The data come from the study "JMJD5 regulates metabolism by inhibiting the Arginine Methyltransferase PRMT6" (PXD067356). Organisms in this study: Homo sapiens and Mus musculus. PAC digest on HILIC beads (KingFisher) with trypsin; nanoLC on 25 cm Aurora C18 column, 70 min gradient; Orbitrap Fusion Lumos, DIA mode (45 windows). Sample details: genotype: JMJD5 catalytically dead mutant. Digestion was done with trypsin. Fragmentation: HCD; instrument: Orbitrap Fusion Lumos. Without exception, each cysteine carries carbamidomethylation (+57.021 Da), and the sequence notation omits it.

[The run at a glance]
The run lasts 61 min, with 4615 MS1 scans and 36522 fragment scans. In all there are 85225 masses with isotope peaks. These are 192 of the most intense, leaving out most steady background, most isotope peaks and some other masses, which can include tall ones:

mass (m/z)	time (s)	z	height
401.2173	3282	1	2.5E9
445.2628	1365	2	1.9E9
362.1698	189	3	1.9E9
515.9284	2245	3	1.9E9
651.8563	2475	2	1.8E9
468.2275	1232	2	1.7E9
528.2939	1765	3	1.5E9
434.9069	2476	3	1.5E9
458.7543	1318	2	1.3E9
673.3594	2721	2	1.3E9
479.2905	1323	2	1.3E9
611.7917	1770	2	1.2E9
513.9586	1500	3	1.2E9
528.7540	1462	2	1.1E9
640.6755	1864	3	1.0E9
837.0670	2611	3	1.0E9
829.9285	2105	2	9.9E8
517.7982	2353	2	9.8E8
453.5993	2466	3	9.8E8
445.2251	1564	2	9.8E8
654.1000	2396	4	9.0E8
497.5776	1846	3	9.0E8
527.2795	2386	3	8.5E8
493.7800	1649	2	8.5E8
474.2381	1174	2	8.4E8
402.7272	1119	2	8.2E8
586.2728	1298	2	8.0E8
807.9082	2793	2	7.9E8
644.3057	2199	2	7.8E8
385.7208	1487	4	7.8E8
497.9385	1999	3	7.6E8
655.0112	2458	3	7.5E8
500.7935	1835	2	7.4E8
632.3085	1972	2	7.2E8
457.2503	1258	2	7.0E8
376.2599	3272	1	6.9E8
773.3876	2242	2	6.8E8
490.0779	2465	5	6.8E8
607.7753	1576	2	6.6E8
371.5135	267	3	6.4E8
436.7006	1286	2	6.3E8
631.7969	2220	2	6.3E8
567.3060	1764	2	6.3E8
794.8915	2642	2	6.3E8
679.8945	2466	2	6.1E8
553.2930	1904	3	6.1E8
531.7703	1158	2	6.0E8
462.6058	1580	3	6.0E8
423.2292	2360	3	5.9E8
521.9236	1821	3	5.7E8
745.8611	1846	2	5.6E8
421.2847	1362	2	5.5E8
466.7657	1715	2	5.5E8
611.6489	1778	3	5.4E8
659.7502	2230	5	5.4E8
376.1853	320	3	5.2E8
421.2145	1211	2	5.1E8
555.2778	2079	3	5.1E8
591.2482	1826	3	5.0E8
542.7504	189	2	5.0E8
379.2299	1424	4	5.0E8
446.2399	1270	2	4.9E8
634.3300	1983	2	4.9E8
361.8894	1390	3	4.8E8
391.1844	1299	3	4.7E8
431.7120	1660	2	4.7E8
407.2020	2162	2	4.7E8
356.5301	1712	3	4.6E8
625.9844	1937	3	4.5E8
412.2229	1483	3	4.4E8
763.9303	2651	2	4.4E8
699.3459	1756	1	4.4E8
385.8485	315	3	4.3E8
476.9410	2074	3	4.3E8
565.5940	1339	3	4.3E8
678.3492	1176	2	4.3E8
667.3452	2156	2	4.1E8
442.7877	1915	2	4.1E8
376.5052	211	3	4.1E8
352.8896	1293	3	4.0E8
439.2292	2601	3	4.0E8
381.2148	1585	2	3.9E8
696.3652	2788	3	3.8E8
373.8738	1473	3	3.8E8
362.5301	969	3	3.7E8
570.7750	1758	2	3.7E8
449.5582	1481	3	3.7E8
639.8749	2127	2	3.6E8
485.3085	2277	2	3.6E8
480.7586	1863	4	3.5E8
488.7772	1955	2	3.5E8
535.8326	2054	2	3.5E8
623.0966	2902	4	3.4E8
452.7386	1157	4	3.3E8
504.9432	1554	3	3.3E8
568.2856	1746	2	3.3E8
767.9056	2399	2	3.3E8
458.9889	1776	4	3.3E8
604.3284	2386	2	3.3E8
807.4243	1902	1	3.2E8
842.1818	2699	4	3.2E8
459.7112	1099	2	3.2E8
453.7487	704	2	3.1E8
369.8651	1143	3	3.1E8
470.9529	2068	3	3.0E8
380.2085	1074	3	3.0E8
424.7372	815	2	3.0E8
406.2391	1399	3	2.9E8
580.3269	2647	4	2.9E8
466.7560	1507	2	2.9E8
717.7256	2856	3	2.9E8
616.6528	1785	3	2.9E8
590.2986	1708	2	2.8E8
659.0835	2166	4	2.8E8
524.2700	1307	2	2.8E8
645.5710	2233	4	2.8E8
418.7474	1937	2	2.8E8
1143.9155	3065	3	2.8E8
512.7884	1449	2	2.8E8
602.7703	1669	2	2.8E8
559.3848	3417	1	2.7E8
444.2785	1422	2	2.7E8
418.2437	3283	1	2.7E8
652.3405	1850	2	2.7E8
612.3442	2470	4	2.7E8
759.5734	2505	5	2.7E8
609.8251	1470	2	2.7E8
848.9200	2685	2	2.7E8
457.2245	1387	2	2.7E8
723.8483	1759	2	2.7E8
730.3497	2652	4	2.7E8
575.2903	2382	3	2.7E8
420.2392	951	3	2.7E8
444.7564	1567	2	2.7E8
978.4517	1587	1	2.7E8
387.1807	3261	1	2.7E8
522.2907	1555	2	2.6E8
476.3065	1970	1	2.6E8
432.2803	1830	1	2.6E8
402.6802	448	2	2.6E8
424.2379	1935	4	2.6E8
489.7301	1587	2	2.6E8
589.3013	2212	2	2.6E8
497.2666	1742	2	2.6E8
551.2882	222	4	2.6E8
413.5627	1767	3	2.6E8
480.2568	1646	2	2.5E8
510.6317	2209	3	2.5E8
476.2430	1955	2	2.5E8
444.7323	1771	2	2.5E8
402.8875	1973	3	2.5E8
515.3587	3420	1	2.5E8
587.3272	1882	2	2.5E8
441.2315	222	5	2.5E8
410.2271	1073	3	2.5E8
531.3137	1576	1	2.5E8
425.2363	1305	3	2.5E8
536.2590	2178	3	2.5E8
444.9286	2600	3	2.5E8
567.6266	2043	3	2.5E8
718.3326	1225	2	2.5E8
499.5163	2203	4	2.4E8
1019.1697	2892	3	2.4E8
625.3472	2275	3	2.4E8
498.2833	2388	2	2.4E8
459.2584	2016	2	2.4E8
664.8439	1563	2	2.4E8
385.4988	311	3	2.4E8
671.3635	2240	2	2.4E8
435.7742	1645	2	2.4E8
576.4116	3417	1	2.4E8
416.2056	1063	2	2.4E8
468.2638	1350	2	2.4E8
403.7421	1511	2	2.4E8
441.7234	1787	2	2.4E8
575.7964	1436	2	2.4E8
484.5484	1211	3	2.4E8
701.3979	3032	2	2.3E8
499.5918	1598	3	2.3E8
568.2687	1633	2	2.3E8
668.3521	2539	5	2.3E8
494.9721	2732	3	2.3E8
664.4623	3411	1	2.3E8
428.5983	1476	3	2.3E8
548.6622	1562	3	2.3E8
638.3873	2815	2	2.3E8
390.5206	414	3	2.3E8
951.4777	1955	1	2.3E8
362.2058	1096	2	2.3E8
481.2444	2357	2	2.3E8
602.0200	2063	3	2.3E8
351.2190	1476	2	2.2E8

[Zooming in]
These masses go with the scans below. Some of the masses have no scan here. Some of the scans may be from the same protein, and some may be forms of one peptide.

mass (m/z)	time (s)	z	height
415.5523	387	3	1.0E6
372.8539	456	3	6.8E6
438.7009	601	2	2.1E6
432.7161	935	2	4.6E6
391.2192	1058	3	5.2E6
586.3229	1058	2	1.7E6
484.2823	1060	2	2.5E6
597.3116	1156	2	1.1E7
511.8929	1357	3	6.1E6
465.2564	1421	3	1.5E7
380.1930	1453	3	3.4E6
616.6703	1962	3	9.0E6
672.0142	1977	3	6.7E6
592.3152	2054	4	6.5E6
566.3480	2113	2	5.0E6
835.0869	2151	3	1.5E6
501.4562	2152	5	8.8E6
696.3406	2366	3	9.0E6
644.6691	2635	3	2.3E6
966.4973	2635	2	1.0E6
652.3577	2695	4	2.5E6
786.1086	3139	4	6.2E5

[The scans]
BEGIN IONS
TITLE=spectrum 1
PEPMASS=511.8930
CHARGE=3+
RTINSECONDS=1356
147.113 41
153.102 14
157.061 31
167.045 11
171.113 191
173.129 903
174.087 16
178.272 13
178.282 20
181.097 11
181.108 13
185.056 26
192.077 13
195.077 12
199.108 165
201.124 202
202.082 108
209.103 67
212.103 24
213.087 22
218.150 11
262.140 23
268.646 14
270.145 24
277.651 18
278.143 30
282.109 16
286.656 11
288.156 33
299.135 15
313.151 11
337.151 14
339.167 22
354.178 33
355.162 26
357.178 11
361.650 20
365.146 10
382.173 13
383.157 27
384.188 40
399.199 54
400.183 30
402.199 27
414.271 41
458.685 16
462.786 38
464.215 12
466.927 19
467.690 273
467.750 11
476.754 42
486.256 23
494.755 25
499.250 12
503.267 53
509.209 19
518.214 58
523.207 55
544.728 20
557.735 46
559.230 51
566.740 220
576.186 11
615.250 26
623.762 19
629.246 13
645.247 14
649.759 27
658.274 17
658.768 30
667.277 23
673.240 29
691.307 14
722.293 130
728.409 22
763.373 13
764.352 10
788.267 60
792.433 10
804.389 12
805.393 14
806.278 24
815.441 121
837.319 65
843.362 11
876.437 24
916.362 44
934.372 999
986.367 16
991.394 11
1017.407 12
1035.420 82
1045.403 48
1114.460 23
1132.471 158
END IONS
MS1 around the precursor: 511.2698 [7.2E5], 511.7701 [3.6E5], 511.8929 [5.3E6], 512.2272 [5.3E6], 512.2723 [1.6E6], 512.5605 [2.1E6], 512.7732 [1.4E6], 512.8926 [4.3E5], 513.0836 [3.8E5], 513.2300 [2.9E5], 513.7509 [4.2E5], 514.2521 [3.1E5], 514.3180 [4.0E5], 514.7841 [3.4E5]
Ions assigned: y(1) = 147.113; y(2) = 262.140; y(3) = 399.199; y(4) = 559.230; y(5) = 722.293; y(5)^2 = 361.650; y(6) = 837.319; y(7) = 934.372; y(7)^2 = 467.690; y(8) = 1035.420; y(8)^2 = 518.214; y(9) = 1132.471; y(9)^2 = 566.740; y(10)^2 = 623.762; y(11)^2 = 667.277; b(2) = 201.124; b(3) = 288.156; b(4) = 402.199; b(5) = 499.250; y(3)-NH3 = 382.173; y(7)-H2O = 916.362; y(7)-H2O^2 = 458.685; y(8)-H2O = 1017.407; y(8)-H2O^2 = 509.209; y(9)-H2O = 1114.460; y(9)-H2O^2 = 557.735; y(10)-NH3^2 = 615.250; y(11)-H2O^2 = 658.274; y(11)-NH3^2 = 658.768; b(3)-H2O = 270.145; b(4)-H2O = 384.188; a(2) = 173.129; int(PT-CO) = 171.113; int(SN-CO) = 174.087; int(PT-H2O) = 181.097; int(PT) = 199.108; int(SN) = 202.082; int(NP) = 212.103; int(PD) = 213.087; int(SNP) = 299.135; int(NPT) = 313.151; int(SNPT) = 400.183; int(DYCH) = 576.186; int(PDYCH) = 673.240; int(PDYCHD) = 788.267
Hits:
1) SLSNPTPDYCHDK: secure
Protein: Outer kinetochore KNL1 complex subunit KNL1 (KNL1, Q8NG31)

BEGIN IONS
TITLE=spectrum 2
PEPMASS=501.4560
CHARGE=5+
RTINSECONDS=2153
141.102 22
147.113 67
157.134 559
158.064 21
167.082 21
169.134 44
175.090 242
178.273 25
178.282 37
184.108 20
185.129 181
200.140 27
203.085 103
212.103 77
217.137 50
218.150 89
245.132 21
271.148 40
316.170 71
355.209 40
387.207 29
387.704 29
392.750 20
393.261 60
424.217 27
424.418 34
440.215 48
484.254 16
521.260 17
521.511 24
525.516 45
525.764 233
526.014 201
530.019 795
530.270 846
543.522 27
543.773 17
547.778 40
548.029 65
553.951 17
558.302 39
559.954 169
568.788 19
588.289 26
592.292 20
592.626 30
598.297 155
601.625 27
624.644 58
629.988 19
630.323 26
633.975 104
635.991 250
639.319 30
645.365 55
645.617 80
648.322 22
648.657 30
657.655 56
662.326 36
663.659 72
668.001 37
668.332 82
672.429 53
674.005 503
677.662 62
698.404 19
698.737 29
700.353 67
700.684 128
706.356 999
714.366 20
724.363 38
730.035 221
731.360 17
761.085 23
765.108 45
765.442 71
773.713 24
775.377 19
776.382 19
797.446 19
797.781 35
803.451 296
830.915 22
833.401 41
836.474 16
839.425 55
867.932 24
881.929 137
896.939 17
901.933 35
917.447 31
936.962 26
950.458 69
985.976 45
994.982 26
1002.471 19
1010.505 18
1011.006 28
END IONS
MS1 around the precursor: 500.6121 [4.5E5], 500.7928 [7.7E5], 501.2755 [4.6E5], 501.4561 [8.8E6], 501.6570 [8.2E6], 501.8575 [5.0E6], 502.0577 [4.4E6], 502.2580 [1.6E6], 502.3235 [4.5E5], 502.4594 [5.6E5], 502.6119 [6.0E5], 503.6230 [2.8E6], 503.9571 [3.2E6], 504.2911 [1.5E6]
Ions assigned: y(1) = 147.113; y(2) = 218.150; y(3) = 355.209; y(6) = 775.377; y(9)^2 = 558.302; y(14)^2 = 839.425; y(14)^3 = 559.954; y(15)^2 = 896.939; y(16)^3 = 635.991; y(18)^3 = 706.356; y(19)^3 = 730.035; y(20)^3 = 773.713; b(2) = 185.129; b(3) = 316.170; b(4) = 387.207; b(5) = 484.254; b(6) = 598.297; b(18)^2 = 1010.505; b(18)^3 = 674.005; y(2)-H2O = 200.140; y(14)-NH3^2 = 830.915; a(2) = 157.134; int(PNLD) = 440.215; y(6) iso1 = 776.382; b(18)^2 iso1 = 1011.006
Hits:
1) ALMAPNLDSFGRDRALYQEHAK: secure
Protein: PAX3- and PAX7-binding protein 1 (PAXBP1, Q9Y5B6)

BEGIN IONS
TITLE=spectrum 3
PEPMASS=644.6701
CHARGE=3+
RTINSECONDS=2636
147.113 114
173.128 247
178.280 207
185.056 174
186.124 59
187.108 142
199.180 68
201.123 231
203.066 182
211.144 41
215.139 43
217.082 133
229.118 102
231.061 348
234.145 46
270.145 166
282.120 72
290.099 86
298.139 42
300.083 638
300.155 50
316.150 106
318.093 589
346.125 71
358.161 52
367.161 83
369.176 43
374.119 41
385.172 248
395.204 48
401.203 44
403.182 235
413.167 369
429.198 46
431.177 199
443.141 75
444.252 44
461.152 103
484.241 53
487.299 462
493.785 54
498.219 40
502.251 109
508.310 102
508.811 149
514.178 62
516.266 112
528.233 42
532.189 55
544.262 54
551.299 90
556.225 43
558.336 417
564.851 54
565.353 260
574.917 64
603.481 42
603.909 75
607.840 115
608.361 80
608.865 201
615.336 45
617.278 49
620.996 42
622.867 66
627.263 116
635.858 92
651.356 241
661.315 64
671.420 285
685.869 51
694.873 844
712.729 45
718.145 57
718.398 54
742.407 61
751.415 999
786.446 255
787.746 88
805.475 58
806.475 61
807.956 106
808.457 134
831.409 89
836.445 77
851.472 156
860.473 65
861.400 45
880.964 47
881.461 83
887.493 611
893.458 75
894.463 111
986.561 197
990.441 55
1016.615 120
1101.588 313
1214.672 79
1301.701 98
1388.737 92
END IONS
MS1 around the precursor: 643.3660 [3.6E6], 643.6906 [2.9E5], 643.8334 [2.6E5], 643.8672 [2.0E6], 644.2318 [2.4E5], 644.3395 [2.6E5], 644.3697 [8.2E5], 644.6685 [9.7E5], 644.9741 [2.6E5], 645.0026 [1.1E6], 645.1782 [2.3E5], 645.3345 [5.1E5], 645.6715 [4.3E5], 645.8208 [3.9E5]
Ions assigned: y(1) = 147.113; y(4) = 487.299; y(5) = 558.336; y(6) = 671.420; y(7) = 786.446; y(8) = 887.493; y(8)^2 = 444.252; y(9) = 986.561; y(9)^2 = 493.785; y(10) = 1101.588; y(10)^2 = 551.299; y(11) = 1214.672; y(11)^2 = 607.840; y(12) = 1301.701; y(12)^2 = 651.356; y(13) = 1388.737; y(13)^2 = 694.873; y(14)^2 = 751.415; y(15)^2 = 807.956; y(16)^2 = 851.472; b(2) = 231.061; b(3) = 318.093; b(4) = 431.177; b(5) = 544.262; b(8) = 831.409; y(13)-H2O^2 = 685.869; y(14)-H2O^2 = 742.407; b(3)-H2O = 300.083; b(4)-H2O = 413.167; a(2) = 203.066; a(3) = 290.099; a(4) = 403.182; a(5) = 516.266; int(SI-CO) = 173.128; int(SI) = 201.123; int(TD) = 217.082; int(LD) = 229.118; int(DSI-H2O) = 298.139; int(DIA) = 300.155; int(DSI) = 316.150; int(TDIA) = 401.203; y(15)^2 iso1 = 808.457
Hits:
1) DDSIISSLDVTDIAPSRK: secure
Protein: DNA repair protein XRCC4 (XRCC4, Q13426)

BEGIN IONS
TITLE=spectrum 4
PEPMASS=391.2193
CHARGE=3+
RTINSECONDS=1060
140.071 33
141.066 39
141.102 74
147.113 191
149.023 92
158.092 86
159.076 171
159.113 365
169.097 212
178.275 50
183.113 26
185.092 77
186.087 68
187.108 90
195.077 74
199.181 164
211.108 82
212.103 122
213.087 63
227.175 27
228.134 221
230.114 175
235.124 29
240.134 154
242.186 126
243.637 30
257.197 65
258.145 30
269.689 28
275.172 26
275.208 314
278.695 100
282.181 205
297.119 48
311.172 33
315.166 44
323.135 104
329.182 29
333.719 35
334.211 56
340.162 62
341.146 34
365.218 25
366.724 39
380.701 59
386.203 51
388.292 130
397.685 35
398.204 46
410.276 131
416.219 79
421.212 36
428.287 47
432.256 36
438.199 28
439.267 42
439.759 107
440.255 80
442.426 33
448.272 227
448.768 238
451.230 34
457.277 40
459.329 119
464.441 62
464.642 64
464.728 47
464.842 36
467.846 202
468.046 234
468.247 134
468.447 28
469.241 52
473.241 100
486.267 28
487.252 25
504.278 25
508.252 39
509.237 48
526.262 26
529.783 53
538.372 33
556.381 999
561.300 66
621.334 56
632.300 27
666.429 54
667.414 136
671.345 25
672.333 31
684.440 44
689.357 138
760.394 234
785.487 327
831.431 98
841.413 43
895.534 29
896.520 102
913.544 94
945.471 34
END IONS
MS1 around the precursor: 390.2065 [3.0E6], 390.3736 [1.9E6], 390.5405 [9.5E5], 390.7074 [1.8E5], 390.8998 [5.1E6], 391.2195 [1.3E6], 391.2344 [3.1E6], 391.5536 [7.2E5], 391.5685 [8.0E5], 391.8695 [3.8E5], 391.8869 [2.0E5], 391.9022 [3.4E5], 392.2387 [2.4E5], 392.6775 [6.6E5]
Ions assigned: y(1) = 147.113; y(3) = 432.256; y(4) = 561.300; y(5) = 689.357; y(6) = 760.394; y(6)^2 = 380.701; y(7) = 831.431; y(7)^2 = 416.219; y(8) = 945.471; y(8)^2 = 473.241; y(9)^2 = 529.783; b(2) = 227.175; y(2)-H2O = 258.145; y(5)-H2O = 671.345; y(5)-NH3 = 672.333; y(8)-NH3^2 = 464.728; a(2) = 199.181
Hits:
1) LLNAAQEREK: probable
Protein: DNA repair protein XRCC4 (XRCC4, Q13426)
Probable co-eluting peptide: ASVQTQPAIKK/3 at m/z 390.90, with b(2) = 159.076; y(2) = 275.208; b(4) = 386.203; y(3) = 388.292; y(4) = 459.329; b(5) = 487.252; y(5) = 556.381; y(6) = 684.440; y(7) = 785.487; y(8) = 913.544

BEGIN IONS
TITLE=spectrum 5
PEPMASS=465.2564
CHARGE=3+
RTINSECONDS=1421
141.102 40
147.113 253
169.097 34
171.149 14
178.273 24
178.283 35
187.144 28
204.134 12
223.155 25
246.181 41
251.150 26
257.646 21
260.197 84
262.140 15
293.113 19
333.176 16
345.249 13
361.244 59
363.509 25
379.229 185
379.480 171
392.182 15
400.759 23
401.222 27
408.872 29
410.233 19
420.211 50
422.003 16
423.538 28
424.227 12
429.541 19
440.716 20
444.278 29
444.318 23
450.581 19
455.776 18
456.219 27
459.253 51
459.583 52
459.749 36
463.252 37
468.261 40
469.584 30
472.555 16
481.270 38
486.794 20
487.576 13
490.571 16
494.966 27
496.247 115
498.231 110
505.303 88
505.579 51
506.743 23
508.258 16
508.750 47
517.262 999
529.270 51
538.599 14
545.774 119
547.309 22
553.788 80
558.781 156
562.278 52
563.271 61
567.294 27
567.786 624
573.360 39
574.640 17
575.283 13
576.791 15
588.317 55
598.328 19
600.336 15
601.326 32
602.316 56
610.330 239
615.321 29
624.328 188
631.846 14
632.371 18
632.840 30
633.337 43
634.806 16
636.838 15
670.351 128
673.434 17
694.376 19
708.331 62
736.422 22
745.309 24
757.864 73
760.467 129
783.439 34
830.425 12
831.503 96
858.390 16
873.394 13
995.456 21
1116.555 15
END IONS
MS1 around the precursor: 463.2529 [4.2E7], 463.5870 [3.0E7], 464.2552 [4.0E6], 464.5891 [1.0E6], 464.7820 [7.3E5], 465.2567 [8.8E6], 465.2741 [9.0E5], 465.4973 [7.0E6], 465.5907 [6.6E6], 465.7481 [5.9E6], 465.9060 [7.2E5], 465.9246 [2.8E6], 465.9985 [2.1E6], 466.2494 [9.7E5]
Ions assigned: y(1) = 147.113; y(2) = 260.197; y(3) = 361.244; y(5) = 547.309; y(6) = 694.376; b(4)^2 = 257.646; b(7)^2 = 424.227; b(8)^2 = 459.749; b(9)^2 = 517.262; b(10)^2 = 567.786; b(11)^2 = 624.328; y(11)-NH3^2 = 631.846; b(7)-NH3 = 830.425; b(9)-H2O^2 = 508.258; b(9)-NH3^2 = 508.750; b(10)-H2O = 1116.555; b(10)-H2O^2 = 558.781; b(11)-H2O^2 = 615.321; prec-H2O^3 = 459.253; prec-NH3^3 = 459.583
Hits:
1) NSRRVSFADTIK: secure
Protein: Outer kinetochore KNL1 complex subunit KNL1 (KNL1, Q8NG31)

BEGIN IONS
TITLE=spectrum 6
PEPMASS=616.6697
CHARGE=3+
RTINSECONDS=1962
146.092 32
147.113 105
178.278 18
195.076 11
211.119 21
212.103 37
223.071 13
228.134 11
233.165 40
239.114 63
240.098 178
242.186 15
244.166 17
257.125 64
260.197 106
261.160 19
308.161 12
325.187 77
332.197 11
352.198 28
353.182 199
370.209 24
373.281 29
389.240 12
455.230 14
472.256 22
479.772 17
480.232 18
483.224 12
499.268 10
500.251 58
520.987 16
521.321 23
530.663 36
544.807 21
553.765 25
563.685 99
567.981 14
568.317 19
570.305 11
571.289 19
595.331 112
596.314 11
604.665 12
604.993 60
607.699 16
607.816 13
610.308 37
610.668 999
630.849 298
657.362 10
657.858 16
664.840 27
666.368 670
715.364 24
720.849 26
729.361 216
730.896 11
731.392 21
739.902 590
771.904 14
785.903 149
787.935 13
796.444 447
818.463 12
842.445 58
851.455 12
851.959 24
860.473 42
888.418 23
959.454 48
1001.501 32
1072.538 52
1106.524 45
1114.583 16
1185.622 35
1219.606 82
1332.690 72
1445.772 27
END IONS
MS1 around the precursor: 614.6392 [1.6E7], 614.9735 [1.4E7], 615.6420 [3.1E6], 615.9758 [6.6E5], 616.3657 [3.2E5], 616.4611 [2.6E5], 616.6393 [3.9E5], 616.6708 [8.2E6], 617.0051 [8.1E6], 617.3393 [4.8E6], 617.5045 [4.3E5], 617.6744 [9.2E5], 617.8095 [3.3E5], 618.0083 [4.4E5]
Ions assigned: y(1) = 147.113; y(2) = 260.197; y(3) = 373.281; y(7) = 818.463; y(9)^2 = 544.807; y(10)^2 = 595.331; y(11)^2 = 630.849; y(12)^2 = 666.368; y(13)^2 = 739.902; y(14)^2 = 796.444; y(15)^2 = 860.473; b(2) = 257.125; b(3) = 370.209; b(15)^2 = 851.455; y(2)-H2O = 242.186; y(12)-H2O^2 = 657.362; y(12)-NH3^2 = 657.858; y(13)-H2O^2 = 730.896; y(13)-NH3^2 = 731.392; y(14)-NH3^2 = 787.935; y(15)-NH3^2 = 851.959; b(2)-H2O = 239.114; b(2)-NH3 = 240.098; b(3)-H2O = 352.198; b(3)-NH3 = 353.182; b(4)-H2O = 499.268; b(4)-NH3 = 500.251; b(5)-H2O = 570.305; b(5)-NH3 = 571.289; b(11)-H2O^2 = 607.816; b(12)-H2O^2 = 664.840; b(13)-H2O^2 = 729.361; b(14)-H2O^2 = 785.903; b(15)-H2O^2 = 842.445; prec-H2O^3 = 610.668; int(LF-CO) = 233.165; int(LF) = 261.160; int(LFA) = 332.197
Hits:
1) QQLFAATNRTTNEIIK: secure
Protein: Outer kinetochore KNL1 complex subunit KNL1 (KNL1, Q8NG31)

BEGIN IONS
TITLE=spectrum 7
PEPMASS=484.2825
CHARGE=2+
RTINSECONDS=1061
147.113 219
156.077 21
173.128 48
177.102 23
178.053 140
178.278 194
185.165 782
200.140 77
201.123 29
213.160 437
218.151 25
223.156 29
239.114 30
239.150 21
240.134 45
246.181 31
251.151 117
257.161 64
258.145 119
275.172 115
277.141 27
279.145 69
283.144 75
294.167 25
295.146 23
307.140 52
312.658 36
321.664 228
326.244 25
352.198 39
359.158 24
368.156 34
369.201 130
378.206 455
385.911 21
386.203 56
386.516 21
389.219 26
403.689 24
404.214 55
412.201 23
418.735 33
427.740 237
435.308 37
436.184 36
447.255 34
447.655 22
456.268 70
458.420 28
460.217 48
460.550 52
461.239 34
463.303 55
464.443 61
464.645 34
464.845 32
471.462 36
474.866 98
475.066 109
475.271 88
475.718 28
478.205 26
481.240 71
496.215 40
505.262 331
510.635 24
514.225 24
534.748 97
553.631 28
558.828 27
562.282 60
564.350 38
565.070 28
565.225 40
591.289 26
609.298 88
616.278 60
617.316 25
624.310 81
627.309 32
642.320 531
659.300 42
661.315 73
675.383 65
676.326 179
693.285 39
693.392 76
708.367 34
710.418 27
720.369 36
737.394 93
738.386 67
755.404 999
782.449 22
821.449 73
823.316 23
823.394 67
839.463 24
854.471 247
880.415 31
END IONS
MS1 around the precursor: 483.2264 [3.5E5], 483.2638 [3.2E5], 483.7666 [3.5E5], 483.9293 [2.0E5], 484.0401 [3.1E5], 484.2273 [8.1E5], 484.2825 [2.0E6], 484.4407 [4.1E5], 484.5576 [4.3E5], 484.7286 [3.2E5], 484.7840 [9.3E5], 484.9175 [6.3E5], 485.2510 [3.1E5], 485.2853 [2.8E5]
Ions assigned: y(1) = 147.113; y(2) = 275.172; y(3) = 404.214; y(4) = 505.262; y(5) = 642.320; y(5)^2 = 321.664; y(6) = 755.404; y(6)^2 = 378.206; y(7) = 854.471; y(7)^2 = 427.740; b(2) = 213.160; b(3) = 326.244; b(4) = 463.303; b(5) = 564.350; b(6) = 693.392; b(7) = 821.449; y(2)-H2O = 257.161; y(2)-NH3 = 258.145; y(3)-H2O = 386.203; y(5)-H2O = 624.310; y(5)-H2O^2 = 312.658; y(6)-H2O = 737.394; y(6)-H2O^2 = 369.201; y(7)-H2O^2 = 418.735; b(6)-H2O = 675.383; a(2) = 185.165; a(4) = 435.308; int(LH-CO) = 223.156; int(HT) = 239.114; int(LH) = 251.151; int(LHT) = 352.198; int(TEQ) = 359.158; int(HTE) = 368.156; int(LHTE) = 481.240; int(HTEQ) = 496.215
Hits:
1) IVLHTEQK: secure
Protein: Outer kinetochore KNL1 complex subunit KNL1 (KNL1, Q8NG31)
Probable co-eluting peptide: SGFNDNSVK/2 at m/z 484.23, with y(2) = 246.181; y(4) = 447.255; y(5) = 562.282; y(6) = 676.326; y(7) = 823.394; y(8) = 880.415

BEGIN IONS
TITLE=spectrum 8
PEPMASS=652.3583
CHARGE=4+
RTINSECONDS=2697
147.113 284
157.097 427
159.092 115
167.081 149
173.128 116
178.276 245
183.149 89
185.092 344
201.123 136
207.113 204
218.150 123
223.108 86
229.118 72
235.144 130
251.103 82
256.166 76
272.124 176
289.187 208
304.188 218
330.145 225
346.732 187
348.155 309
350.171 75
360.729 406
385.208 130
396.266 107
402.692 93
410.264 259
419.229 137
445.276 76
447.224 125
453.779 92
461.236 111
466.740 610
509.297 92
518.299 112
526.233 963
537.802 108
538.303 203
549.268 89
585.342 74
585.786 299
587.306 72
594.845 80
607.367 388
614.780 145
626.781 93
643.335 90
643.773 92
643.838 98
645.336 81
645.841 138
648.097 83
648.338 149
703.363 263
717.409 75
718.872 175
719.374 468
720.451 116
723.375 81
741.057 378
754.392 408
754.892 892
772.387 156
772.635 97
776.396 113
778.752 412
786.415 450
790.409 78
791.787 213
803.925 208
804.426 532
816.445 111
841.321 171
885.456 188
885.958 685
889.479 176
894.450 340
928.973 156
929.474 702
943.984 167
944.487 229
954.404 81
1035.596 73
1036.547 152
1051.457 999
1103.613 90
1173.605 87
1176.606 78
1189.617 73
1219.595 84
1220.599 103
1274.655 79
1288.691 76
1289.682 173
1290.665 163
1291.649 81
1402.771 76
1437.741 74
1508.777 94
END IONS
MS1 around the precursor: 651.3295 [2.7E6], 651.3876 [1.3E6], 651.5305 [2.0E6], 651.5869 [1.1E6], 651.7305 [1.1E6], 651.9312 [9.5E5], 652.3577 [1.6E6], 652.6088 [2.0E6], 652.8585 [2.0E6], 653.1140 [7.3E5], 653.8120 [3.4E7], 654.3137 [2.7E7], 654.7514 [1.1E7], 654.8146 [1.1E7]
Ions assigned: y(1) = 147.113; y(4) = 549.268; y(5) = 648.338; y(6) = 776.396; y(7) = 889.479; y(8) = 1036.547; y(9) = 1173.605; y(9)^2 = 587.306; y(10) = 1274.655; y(13)^2 = 786.415; y(15)^2 = 894.450; y(16)^2 = 943.984; b(2) = 201.123; b(5) = 607.367; b(5)^2 = 304.188; b(6) = 720.451; b(6)^2 = 360.729; b(7)^2 = 410.264; b(8)^2 = 453.779; b(9) = 1035.596; b(9)^2 = 518.299; b(13)^2 = 717.409; y(3)-NH3^2 = 223.108; b(9)-H2O^2 = 509.297; a(2) = 173.128; prec-NH3^4 = 648.097; imm. W = 159.092; y(16)^2 iso1 = 944.487
Hits:
1) ISRIHLVSEPSITHFLQVSWEK: secure
Protein: DNA repair protein XRCC4 (XRCC4, Q13426)

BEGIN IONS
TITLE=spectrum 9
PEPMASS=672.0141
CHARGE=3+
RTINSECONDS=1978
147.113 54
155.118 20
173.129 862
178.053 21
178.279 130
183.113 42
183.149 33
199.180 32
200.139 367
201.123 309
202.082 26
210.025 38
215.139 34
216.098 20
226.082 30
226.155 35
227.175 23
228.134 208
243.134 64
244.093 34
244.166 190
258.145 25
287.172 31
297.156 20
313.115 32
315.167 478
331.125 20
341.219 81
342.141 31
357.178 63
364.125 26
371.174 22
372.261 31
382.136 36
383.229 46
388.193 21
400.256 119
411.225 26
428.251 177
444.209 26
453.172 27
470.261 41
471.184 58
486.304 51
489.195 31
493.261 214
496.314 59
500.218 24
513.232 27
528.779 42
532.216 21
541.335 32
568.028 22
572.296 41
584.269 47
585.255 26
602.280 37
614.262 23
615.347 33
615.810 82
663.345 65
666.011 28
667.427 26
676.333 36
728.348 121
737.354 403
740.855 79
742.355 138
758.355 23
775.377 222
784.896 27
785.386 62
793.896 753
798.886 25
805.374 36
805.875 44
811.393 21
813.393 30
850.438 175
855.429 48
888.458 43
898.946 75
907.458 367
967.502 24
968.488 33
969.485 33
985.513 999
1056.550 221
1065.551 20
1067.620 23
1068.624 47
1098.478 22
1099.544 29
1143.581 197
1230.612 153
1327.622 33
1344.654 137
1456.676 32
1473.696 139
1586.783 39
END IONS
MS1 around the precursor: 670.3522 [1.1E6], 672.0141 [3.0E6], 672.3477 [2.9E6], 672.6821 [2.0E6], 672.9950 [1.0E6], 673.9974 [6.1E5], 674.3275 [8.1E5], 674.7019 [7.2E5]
Ions assigned: y(1) = 147.113; y(2) = 244.166; y(3) = 372.261; y(4) = 486.304; y(5) = 615.347; y(6) = 775.377; y(6)^2 = 388.193; y(7) = 888.458; y(8) = 985.513; y(8)^2 = 493.261; y(9) = 1056.550; y(9)^2 = 528.779; y(10) = 1143.581; y(10)^2 = 572.296; y(11) = 1230.612; y(11)^2 = 615.810; y(12) = 1344.654; y(13) = 1473.696; y(13)^2 = 737.354; y(14) = 1586.783; y(14)^2 = 793.896; y(15)^2 = 850.438; y(16)^2 = 907.458; b(2) = 201.123; b(3) = 315.167; b(4) = 428.251; b(5) = 541.335; y(2)-H2O = 226.155; y(6)-NH3 = 758.355; y(8)-H2O = 967.502; y(8)-NH3 = 968.488; y(12)-NH3 = 1327.622; y(13)-NH3 = 1456.676; y(13)-H2O^2 = 728.348; y(14)-H2O^2 = 784.896; y(14)-NH3^2 = 785.386; y(16)-NH3^2 = 898.946; b(2)-H2O = 183.113; b(3)-H2O = 297.156; b(4)-NH3 = 411.225; a(2) = 173.129; a(3) = 287.172; a(4) = 400.256; prec-H2O^3 = 666.011; int(II-CO) = 199.180; int(LN-CO) = 200.139; int(NS) = 202.082; int(IE-CO) = 215.139; int(EN-CO) = 216.098; int(EN-H2O) = 226.082; int(II) = 227.175; int(LN) = 228.134; int(IE) = 243.134; int(EN) = 244.093; int(ENS-H2O) = 313.115; int(ENS) = 331.125; int(LNI) = 341.219; int(IEN) = 357.178; int(PIC) = 371.174; int(IENS) = 444.209; int(NIIE) = 470.261; int(PICE) = 500.218; int(CENK) = 532.216; int(PICEN) = 614.262; int(PICENK) = 742.355; y(8)-NH3 iso1 = 969.485
Hits:
1) SLNIIENSSAPICENKPK: secure
Protein: Outer kinetochore KNL1 complex subunit KNL1 (KNL1, Q8NG31)

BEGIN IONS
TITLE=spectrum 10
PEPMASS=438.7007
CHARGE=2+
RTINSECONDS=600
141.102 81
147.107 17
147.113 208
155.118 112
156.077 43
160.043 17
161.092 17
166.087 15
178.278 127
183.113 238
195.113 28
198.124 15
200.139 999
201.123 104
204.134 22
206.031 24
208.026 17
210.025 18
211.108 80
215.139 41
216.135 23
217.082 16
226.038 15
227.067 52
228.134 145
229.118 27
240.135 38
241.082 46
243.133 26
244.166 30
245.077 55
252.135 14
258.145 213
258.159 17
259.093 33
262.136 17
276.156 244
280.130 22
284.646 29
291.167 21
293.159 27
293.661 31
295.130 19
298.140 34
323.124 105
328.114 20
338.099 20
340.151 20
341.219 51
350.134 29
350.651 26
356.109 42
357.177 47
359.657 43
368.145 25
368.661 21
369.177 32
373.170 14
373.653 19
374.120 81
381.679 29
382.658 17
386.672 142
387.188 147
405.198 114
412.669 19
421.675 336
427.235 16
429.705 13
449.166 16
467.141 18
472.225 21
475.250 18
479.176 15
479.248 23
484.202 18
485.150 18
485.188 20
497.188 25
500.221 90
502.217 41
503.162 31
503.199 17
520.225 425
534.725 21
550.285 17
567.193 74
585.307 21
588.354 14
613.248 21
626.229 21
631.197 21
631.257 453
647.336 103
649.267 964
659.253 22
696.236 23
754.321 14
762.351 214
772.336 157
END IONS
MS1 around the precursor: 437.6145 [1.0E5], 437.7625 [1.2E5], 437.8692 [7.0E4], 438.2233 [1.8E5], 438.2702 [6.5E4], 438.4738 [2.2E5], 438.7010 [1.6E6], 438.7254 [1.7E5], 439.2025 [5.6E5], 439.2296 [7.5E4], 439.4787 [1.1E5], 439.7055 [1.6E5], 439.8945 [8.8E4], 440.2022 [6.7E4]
Ions assigned: y(1) = 147.113; y(2) = 276.156; y(3) = 405.198; y(4) = 520.225; y(5) = 649.267; y(6) = 762.351; y(6)^2 = 381.679; b(2) = 228.134; b(3) = 357.177; y(2)-H2O = 258.145; y(3)-H2O = 387.188; y(4)-H2O = 502.217; y(4)-NH3 = 503.199; y(5)-H2O = 631.257; y(6)-NH3^2 = 373.170; b(2)-NH3 = 211.108; b(3)-NH3 = 340.151; a(2) = 200.139; int(LE-CO) = 215.139; int(ED-CO) = 217.082; int(ED-H2O) = 227.067; int(EE-H2O) = 241.082; int(LE) = 243.133; int(ED) = 245.077; int(EE) = 259.093; int(EDE-H2O) = 356.109; int(EDE) = 374.120; int(EDEE) = 503.162
Hits:
1) NLEDEEK: secure
Protein: Outer kinetochore KNL1 complex subunit KNL1 (KNL1, Q8NG31)

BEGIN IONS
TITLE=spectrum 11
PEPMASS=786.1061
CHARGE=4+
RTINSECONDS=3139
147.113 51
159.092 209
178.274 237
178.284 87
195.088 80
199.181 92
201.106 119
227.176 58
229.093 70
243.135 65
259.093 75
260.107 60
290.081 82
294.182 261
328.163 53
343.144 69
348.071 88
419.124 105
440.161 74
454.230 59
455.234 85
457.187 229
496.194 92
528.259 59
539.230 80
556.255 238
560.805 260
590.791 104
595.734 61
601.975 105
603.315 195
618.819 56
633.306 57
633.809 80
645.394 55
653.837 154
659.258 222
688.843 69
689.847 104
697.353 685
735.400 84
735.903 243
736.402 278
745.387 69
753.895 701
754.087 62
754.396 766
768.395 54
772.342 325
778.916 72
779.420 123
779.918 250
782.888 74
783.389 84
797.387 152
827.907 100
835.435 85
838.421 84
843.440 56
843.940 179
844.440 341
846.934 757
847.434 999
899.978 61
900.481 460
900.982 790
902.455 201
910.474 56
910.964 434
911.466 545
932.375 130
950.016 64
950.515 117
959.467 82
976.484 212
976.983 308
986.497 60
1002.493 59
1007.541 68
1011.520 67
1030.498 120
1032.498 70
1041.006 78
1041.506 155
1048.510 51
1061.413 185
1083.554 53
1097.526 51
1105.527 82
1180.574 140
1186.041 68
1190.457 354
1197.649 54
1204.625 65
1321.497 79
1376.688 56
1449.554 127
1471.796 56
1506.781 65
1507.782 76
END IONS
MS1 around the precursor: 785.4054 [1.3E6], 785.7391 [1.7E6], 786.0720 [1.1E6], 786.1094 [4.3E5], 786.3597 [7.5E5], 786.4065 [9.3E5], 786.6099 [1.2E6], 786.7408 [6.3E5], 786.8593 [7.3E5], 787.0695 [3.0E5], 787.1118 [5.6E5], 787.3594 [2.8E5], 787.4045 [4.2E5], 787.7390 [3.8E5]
Ions assigned: y(1) = 147.113; y(4) = 645.394; y(8)^2 = 560.805; y(10)^2 = 653.837; y(11)^2 = 697.353; y(12) = 1506.781; y(12)^2 = 753.895; y(13)^2 = 846.934; y(14)^2 = 910.964; y(15)^2 = 976.484; y(16)^2 = 1041.006; y(17)^2 = 1105.527; b(2) = 195.088; b(4) = 496.194; b(5) = 659.258; b(6) = 772.342; b(7) = 932.375; b(8) = 1061.413; b(9) = 1190.457; b(9)^2 = 595.734; b(10) = 1321.497; b(11) = 1449.554; y(11)-NH3^2 = 688.843; y(12)-NH3^2 = 745.387; y(13)-NH3^2 = 838.421; y(14)-NH3^2 = 902.455; y(16)-NH3^2 = 1032.498; int(CEE) = 419.124; imm. W = 159.092; y(12)^2 iso1 = 754.396; y(13)^2 iso1 = 847.434; y(14)^2 iso1 = 911.466; y(15)^2 iso1 = 976.983; y(16)^2 iso1 = 1041.506; y(12) iso1 = 1507.782
Hits:
1) GHWDYLCEEMQWLSADFAQERRWK: secure
Protein: Helicase SRCAP (SRCAP, Q6ZRS2)

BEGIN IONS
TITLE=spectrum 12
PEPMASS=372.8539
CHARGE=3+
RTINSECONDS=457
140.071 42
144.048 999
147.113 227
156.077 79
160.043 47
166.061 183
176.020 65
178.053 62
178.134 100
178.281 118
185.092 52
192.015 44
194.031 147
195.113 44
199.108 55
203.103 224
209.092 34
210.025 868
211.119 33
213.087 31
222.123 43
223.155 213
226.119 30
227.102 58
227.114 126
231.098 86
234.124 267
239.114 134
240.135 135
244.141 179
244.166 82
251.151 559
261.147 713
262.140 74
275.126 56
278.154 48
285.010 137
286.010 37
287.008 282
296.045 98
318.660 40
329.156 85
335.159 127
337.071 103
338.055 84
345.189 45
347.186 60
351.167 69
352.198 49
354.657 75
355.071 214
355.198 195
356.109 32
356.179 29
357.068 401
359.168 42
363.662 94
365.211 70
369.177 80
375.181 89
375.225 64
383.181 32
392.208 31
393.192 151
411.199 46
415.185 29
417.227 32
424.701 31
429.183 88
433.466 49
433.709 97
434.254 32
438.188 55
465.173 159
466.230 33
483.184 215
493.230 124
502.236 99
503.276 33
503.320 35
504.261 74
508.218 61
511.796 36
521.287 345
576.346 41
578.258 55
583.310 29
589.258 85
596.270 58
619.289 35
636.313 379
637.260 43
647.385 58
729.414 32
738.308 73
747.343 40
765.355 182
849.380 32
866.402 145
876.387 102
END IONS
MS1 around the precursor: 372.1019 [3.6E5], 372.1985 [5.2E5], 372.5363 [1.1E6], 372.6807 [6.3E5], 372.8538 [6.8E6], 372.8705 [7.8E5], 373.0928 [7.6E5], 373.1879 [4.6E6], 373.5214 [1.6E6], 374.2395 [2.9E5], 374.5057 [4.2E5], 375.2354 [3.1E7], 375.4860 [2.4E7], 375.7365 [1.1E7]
Ions assigned: y(1) = 147.113; y(2) = 278.154; y(3) = 434.254; y(4) = 521.287; y(4)^2 = 261.147; y(5) = 636.313; y(5)^2 = 318.660; y(6) = 765.355; y(6)^2 = 383.181; y(7) = 866.402; y(7)^2 = 433.709; y(8)^2 = 502.236; y(8)^3 = 335.159; b(2) = 251.151; b(3) = 352.198; b(5) = 596.270; y(3)-NH3 = 417.227; y(4)-H2O = 503.276; y(4)-NH3 = 504.261; y(5)-NH3 = 619.289; y(6)-H2O = 747.343; y(7)-NH3 = 849.380; y(7)-H2O^2 = 424.701; y(8)-H2O^2 = 493.230; b(5)-H2O = 578.258; b(7)-H2O^2 = 411.199; a(2) = 223.155; int(DSR) = 359.168; int(SRM) = 375.181; int(HTED) = 483.184
Hits:
1) LHTEDSRMK: secure
Protein: Outer kinetochore KNL1 complex subunit KNL1 (KNL1, Q8NG31)

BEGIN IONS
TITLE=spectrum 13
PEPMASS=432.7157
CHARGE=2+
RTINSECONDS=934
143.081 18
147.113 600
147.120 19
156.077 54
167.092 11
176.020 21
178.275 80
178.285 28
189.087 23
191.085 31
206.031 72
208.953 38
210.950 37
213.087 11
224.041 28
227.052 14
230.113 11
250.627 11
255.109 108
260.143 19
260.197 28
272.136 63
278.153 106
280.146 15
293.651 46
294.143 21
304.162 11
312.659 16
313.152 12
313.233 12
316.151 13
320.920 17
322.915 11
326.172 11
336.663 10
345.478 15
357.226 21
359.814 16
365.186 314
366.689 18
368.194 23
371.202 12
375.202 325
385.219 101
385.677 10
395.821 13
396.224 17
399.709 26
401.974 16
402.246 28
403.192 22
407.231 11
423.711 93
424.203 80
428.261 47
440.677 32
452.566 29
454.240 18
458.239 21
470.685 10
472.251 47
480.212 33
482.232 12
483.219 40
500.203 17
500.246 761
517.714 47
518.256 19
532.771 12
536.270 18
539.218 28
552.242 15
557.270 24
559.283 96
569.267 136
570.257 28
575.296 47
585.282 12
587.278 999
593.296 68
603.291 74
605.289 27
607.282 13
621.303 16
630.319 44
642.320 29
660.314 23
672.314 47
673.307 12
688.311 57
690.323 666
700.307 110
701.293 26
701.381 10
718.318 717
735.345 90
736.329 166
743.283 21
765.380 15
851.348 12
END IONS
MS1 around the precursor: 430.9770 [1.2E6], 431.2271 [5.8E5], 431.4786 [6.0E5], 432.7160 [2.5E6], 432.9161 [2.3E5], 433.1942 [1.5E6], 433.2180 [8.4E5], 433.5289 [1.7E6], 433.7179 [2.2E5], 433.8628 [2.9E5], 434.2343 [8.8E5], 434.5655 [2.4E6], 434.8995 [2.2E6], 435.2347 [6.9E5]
Ions assigned: y(1) = 147.113; y(2) = 278.153; y(3) = 365.186; y(4) = 480.212; y(5) = 593.296; y(6)^2 = 375.202; b(2) = 272.136; b(3) = 385.219; b(4) = 500.246; b(4)^2 = 250.627; b(5) = 587.278; b(5)^2 = 294.143; b(6) = 718.318; y(2)-H2O = 260.143; y(6)-NH3^2 = 366.689; b(2)-NH3 = 255.109; b(3)-NH3 = 368.194; b(4)-H2O = 482.232; b(4)-NH3 = 483.219; b(5)-H2O = 569.267; b(5)-NH3 = 570.257; b(6)-H2O = 700.307; b(6)-NH3 = 701.293; a(3) = 357.226; a(4) = 472.251; a(5) = 559.283; a(6) = 690.323; prec-H2O^2 = 423.711; prec-NH3^2 = 424.203; int(LDS) = 316.151
Hits:
1) DRLDSMK: secure
Protein: PAX3- and PAX7-binding protein 1 (PAXBP1, Q9Y5B6)

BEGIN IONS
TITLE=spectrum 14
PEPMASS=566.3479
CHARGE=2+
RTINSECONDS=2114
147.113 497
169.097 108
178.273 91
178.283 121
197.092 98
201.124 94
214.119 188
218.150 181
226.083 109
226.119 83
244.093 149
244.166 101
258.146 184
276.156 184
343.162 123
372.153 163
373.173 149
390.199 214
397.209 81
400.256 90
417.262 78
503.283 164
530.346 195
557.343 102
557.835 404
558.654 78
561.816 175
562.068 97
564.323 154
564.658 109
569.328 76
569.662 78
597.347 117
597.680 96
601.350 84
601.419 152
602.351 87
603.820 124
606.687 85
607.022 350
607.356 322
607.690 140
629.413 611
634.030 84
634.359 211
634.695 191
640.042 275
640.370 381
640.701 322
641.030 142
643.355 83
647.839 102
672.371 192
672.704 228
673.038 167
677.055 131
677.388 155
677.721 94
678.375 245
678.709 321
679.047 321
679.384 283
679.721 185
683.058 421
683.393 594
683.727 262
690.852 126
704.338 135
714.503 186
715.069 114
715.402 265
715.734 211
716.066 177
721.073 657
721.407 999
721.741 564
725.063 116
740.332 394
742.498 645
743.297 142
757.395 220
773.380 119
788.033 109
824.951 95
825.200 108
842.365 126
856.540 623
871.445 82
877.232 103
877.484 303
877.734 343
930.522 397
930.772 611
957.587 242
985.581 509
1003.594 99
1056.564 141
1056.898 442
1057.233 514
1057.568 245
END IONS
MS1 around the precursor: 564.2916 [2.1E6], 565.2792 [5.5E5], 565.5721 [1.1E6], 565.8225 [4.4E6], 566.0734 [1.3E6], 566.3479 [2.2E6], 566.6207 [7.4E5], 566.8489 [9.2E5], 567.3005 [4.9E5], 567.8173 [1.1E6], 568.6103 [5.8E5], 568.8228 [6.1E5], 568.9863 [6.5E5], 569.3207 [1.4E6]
Ions assigned: y(1) = 147.113; y(2) = 276.156; y(3) = 390.199; y(4) = 503.283; y(5) = 602.351; b(3) = 417.262; b(4) = 530.346; b(5) = 629.413; b(6) = 742.498; b(7) = 856.540; b(8) = 985.581; y(2)-H2O = 258.146; y(3)-NH3 = 373.173; y(8)-H2O = 957.587; a(5) = 601.419; a(6) = 714.503; prec-H2O^2 = 557.343; prec-NH3^2 = 557.835
Hits:
1) RFILVLNEK: secure
Protein: DNA repair protein XRCC4 (XRCC4, Q13426)

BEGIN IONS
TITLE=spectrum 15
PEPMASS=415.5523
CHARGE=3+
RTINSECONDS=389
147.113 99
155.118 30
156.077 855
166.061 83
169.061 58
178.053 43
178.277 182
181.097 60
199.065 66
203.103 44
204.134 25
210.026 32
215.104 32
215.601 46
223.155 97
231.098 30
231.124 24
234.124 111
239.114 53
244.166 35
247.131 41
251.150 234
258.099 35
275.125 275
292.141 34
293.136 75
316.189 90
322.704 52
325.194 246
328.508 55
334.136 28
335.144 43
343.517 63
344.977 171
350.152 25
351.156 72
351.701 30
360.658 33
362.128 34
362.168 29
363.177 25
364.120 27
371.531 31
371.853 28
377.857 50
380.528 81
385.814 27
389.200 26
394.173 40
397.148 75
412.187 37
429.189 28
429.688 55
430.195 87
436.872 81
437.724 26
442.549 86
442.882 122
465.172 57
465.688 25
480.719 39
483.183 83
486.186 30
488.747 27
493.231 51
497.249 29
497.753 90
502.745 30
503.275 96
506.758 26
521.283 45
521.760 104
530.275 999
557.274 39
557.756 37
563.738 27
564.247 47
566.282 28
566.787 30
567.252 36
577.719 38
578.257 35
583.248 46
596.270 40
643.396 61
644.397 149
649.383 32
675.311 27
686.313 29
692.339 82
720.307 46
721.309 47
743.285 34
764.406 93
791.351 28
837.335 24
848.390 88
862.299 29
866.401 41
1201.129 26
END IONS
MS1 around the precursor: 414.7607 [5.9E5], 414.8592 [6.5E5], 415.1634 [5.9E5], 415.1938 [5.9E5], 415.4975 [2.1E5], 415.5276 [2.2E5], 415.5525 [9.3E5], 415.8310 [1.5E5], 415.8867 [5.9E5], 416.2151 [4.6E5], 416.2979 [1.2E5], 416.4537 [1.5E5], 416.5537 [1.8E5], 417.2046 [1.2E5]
Relative to scan 12, the neutral mass is about 128.10 Da heavier. Shared peaks include that scan's b(2), b(5) and y(1). Shifted by that mass, divided by the ion's charge: scan 12's y(4) to 649.383 (y(5) here), y(4)^2 to 325.194 (y(5)^2 here), y(5) to 764.406 (y(6) here), y(7)^2 to 497.753 (y(8)^2 here), y(8)^2 to 566.282 (y(9)^2 here).
Ions assigned: y(1) = 147.113; y(5) = 649.383; y(5)^2 = 325.194; y(6) = 764.406; y(8)^2 = 497.753; y(9)^2 = 566.282; y(9)^3 = 377.857; b(2) = 251.150; b(5) = 596.270; y(5)-H2O^2 = 316.189; y(8)-H2O^2 = 488.747; y(9)-H2O^2 = 557.274; b(5)-H2O = 578.257; a(2) = 223.155; y(9)^2 iso1 = 566.787
Hits:
1) LHTEDSRMKK: probable
Protein: Outer kinetochore KNL1 complex subunit KNL1 (KNL1, Q8NG31)

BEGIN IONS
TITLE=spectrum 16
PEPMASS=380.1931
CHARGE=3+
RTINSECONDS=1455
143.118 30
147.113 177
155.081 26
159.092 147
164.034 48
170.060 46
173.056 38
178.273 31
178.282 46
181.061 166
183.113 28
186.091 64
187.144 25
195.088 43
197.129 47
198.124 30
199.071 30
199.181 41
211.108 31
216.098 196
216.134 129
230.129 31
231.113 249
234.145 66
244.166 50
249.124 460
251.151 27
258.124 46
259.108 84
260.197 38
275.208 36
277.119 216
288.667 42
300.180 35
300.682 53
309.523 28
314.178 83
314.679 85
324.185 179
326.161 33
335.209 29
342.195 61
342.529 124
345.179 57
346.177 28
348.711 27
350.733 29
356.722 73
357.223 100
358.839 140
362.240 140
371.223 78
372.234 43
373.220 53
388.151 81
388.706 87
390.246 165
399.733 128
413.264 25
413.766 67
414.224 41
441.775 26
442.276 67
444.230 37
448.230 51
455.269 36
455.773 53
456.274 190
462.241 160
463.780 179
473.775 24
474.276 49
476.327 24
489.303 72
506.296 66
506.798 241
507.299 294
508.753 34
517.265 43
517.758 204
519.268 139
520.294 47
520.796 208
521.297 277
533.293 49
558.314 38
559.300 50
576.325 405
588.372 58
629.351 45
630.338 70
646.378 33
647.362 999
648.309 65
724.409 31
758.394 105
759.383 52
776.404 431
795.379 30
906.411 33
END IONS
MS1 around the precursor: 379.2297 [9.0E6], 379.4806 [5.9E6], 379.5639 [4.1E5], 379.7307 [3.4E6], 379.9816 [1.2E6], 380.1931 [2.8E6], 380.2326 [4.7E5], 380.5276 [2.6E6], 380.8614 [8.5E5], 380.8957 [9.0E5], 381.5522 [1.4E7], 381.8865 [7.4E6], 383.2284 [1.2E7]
Ions assigned: y(1) = 147.113; y(2) = 234.145; y(3) = 390.246; y(4) = 576.325; y(4)^2 = 288.667; y(5) = 647.362; y(5)^2 = 324.185; y(6) = 776.404; y(6)^2 = 388.706; y(7)^2 = 462.241; b(2) = 216.098; y(2)-H2O = 216.134; y(3)-H2O = 372.234; y(3)-NH3 = 373.220; y(4)-H2O = 558.314; y(4)-NH3 = 559.300; y(5)-H2O = 629.351; y(5)-NH3 = 630.338; y(6)-H2O = 758.394; y(6)-NH3 = 759.383; y(8)-H2O^2 = 517.265; y(8)-NH3^2 = 517.758; b(2)-NH3 = 199.071; int(AWR) = 414.224; imm. W = 159.092
Hits:
1) SQFEAWRSK: secure
Protein: PAX3- and PAX7-binding protein 1 (PAXBP1, Q9Y5B6)

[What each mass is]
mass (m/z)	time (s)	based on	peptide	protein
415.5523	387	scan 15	LHTEDSRMKK	KNL1
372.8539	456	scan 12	LHTEDSRMK	KNL1
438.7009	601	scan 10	NLEDEEK	KNL1
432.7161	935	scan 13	DRLDSMK	PAXBP1
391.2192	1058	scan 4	LLNAAQEREK	XRCC4
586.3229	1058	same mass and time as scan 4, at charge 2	LLNAAQEREK	XRCC4
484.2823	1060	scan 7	IVLHTEQK	KNL1
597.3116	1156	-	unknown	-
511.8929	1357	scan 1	SLSNPTPDYCHDK	KNL1
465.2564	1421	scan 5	NSRRVSFADTIK	KNL1
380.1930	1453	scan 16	SQFEAWRSK	PAXBP1
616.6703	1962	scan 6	QQLFAATNRTTNEIIK	KNL1
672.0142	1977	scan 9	SLNIIENSSAPICENKPK	KNL1
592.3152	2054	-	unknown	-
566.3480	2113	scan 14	RFILVLNEK	XRCC4
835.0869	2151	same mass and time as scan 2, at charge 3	ALMAPNLDSFGRDRALYQEHAK	PAXBP1
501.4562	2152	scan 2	ALMAPNLDSFGRDRALYQEHAK	PAXBP1
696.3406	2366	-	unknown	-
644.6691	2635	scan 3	DDSIISSLDVTDIAPSRK	XRCC4
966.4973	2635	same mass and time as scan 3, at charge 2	DDSIISSLDVTDIAPSRK	XRCC4
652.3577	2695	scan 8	ISRIHLVSEPSITHFLQVSWEK	XRCC4
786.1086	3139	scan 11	GHWDYLCEEMQWLSADFAQERRWK	SRCAP

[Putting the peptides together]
- Scans 1, 5, 6, 7, 9, 10, 12 and 15: 8 peptides of Outer kinetochore KNL1 complex subunit KNL1 (KNL1, Q8NG31). These scans cover residues 55-66, 214-223, 765-777, 1249-1272, 1500-1517 and 2061-2067 of its 2342 residues.
- Scans 2, 13 and 16: 3 peptides of PAX3- and PAX7-binding protein 1 (PAXBP1, Q9Y5B6). These scans cover residues 397-403, 505-526 and 600-608 of its 917 residues.
- Scans 3, 4, 8 and 14: 4 peptides of DNA repair protein XRCC4 (XRCC4, Q13426). These scans cover residues 5-26, 179-187, 198-207 and 254-271 of its 336 residues.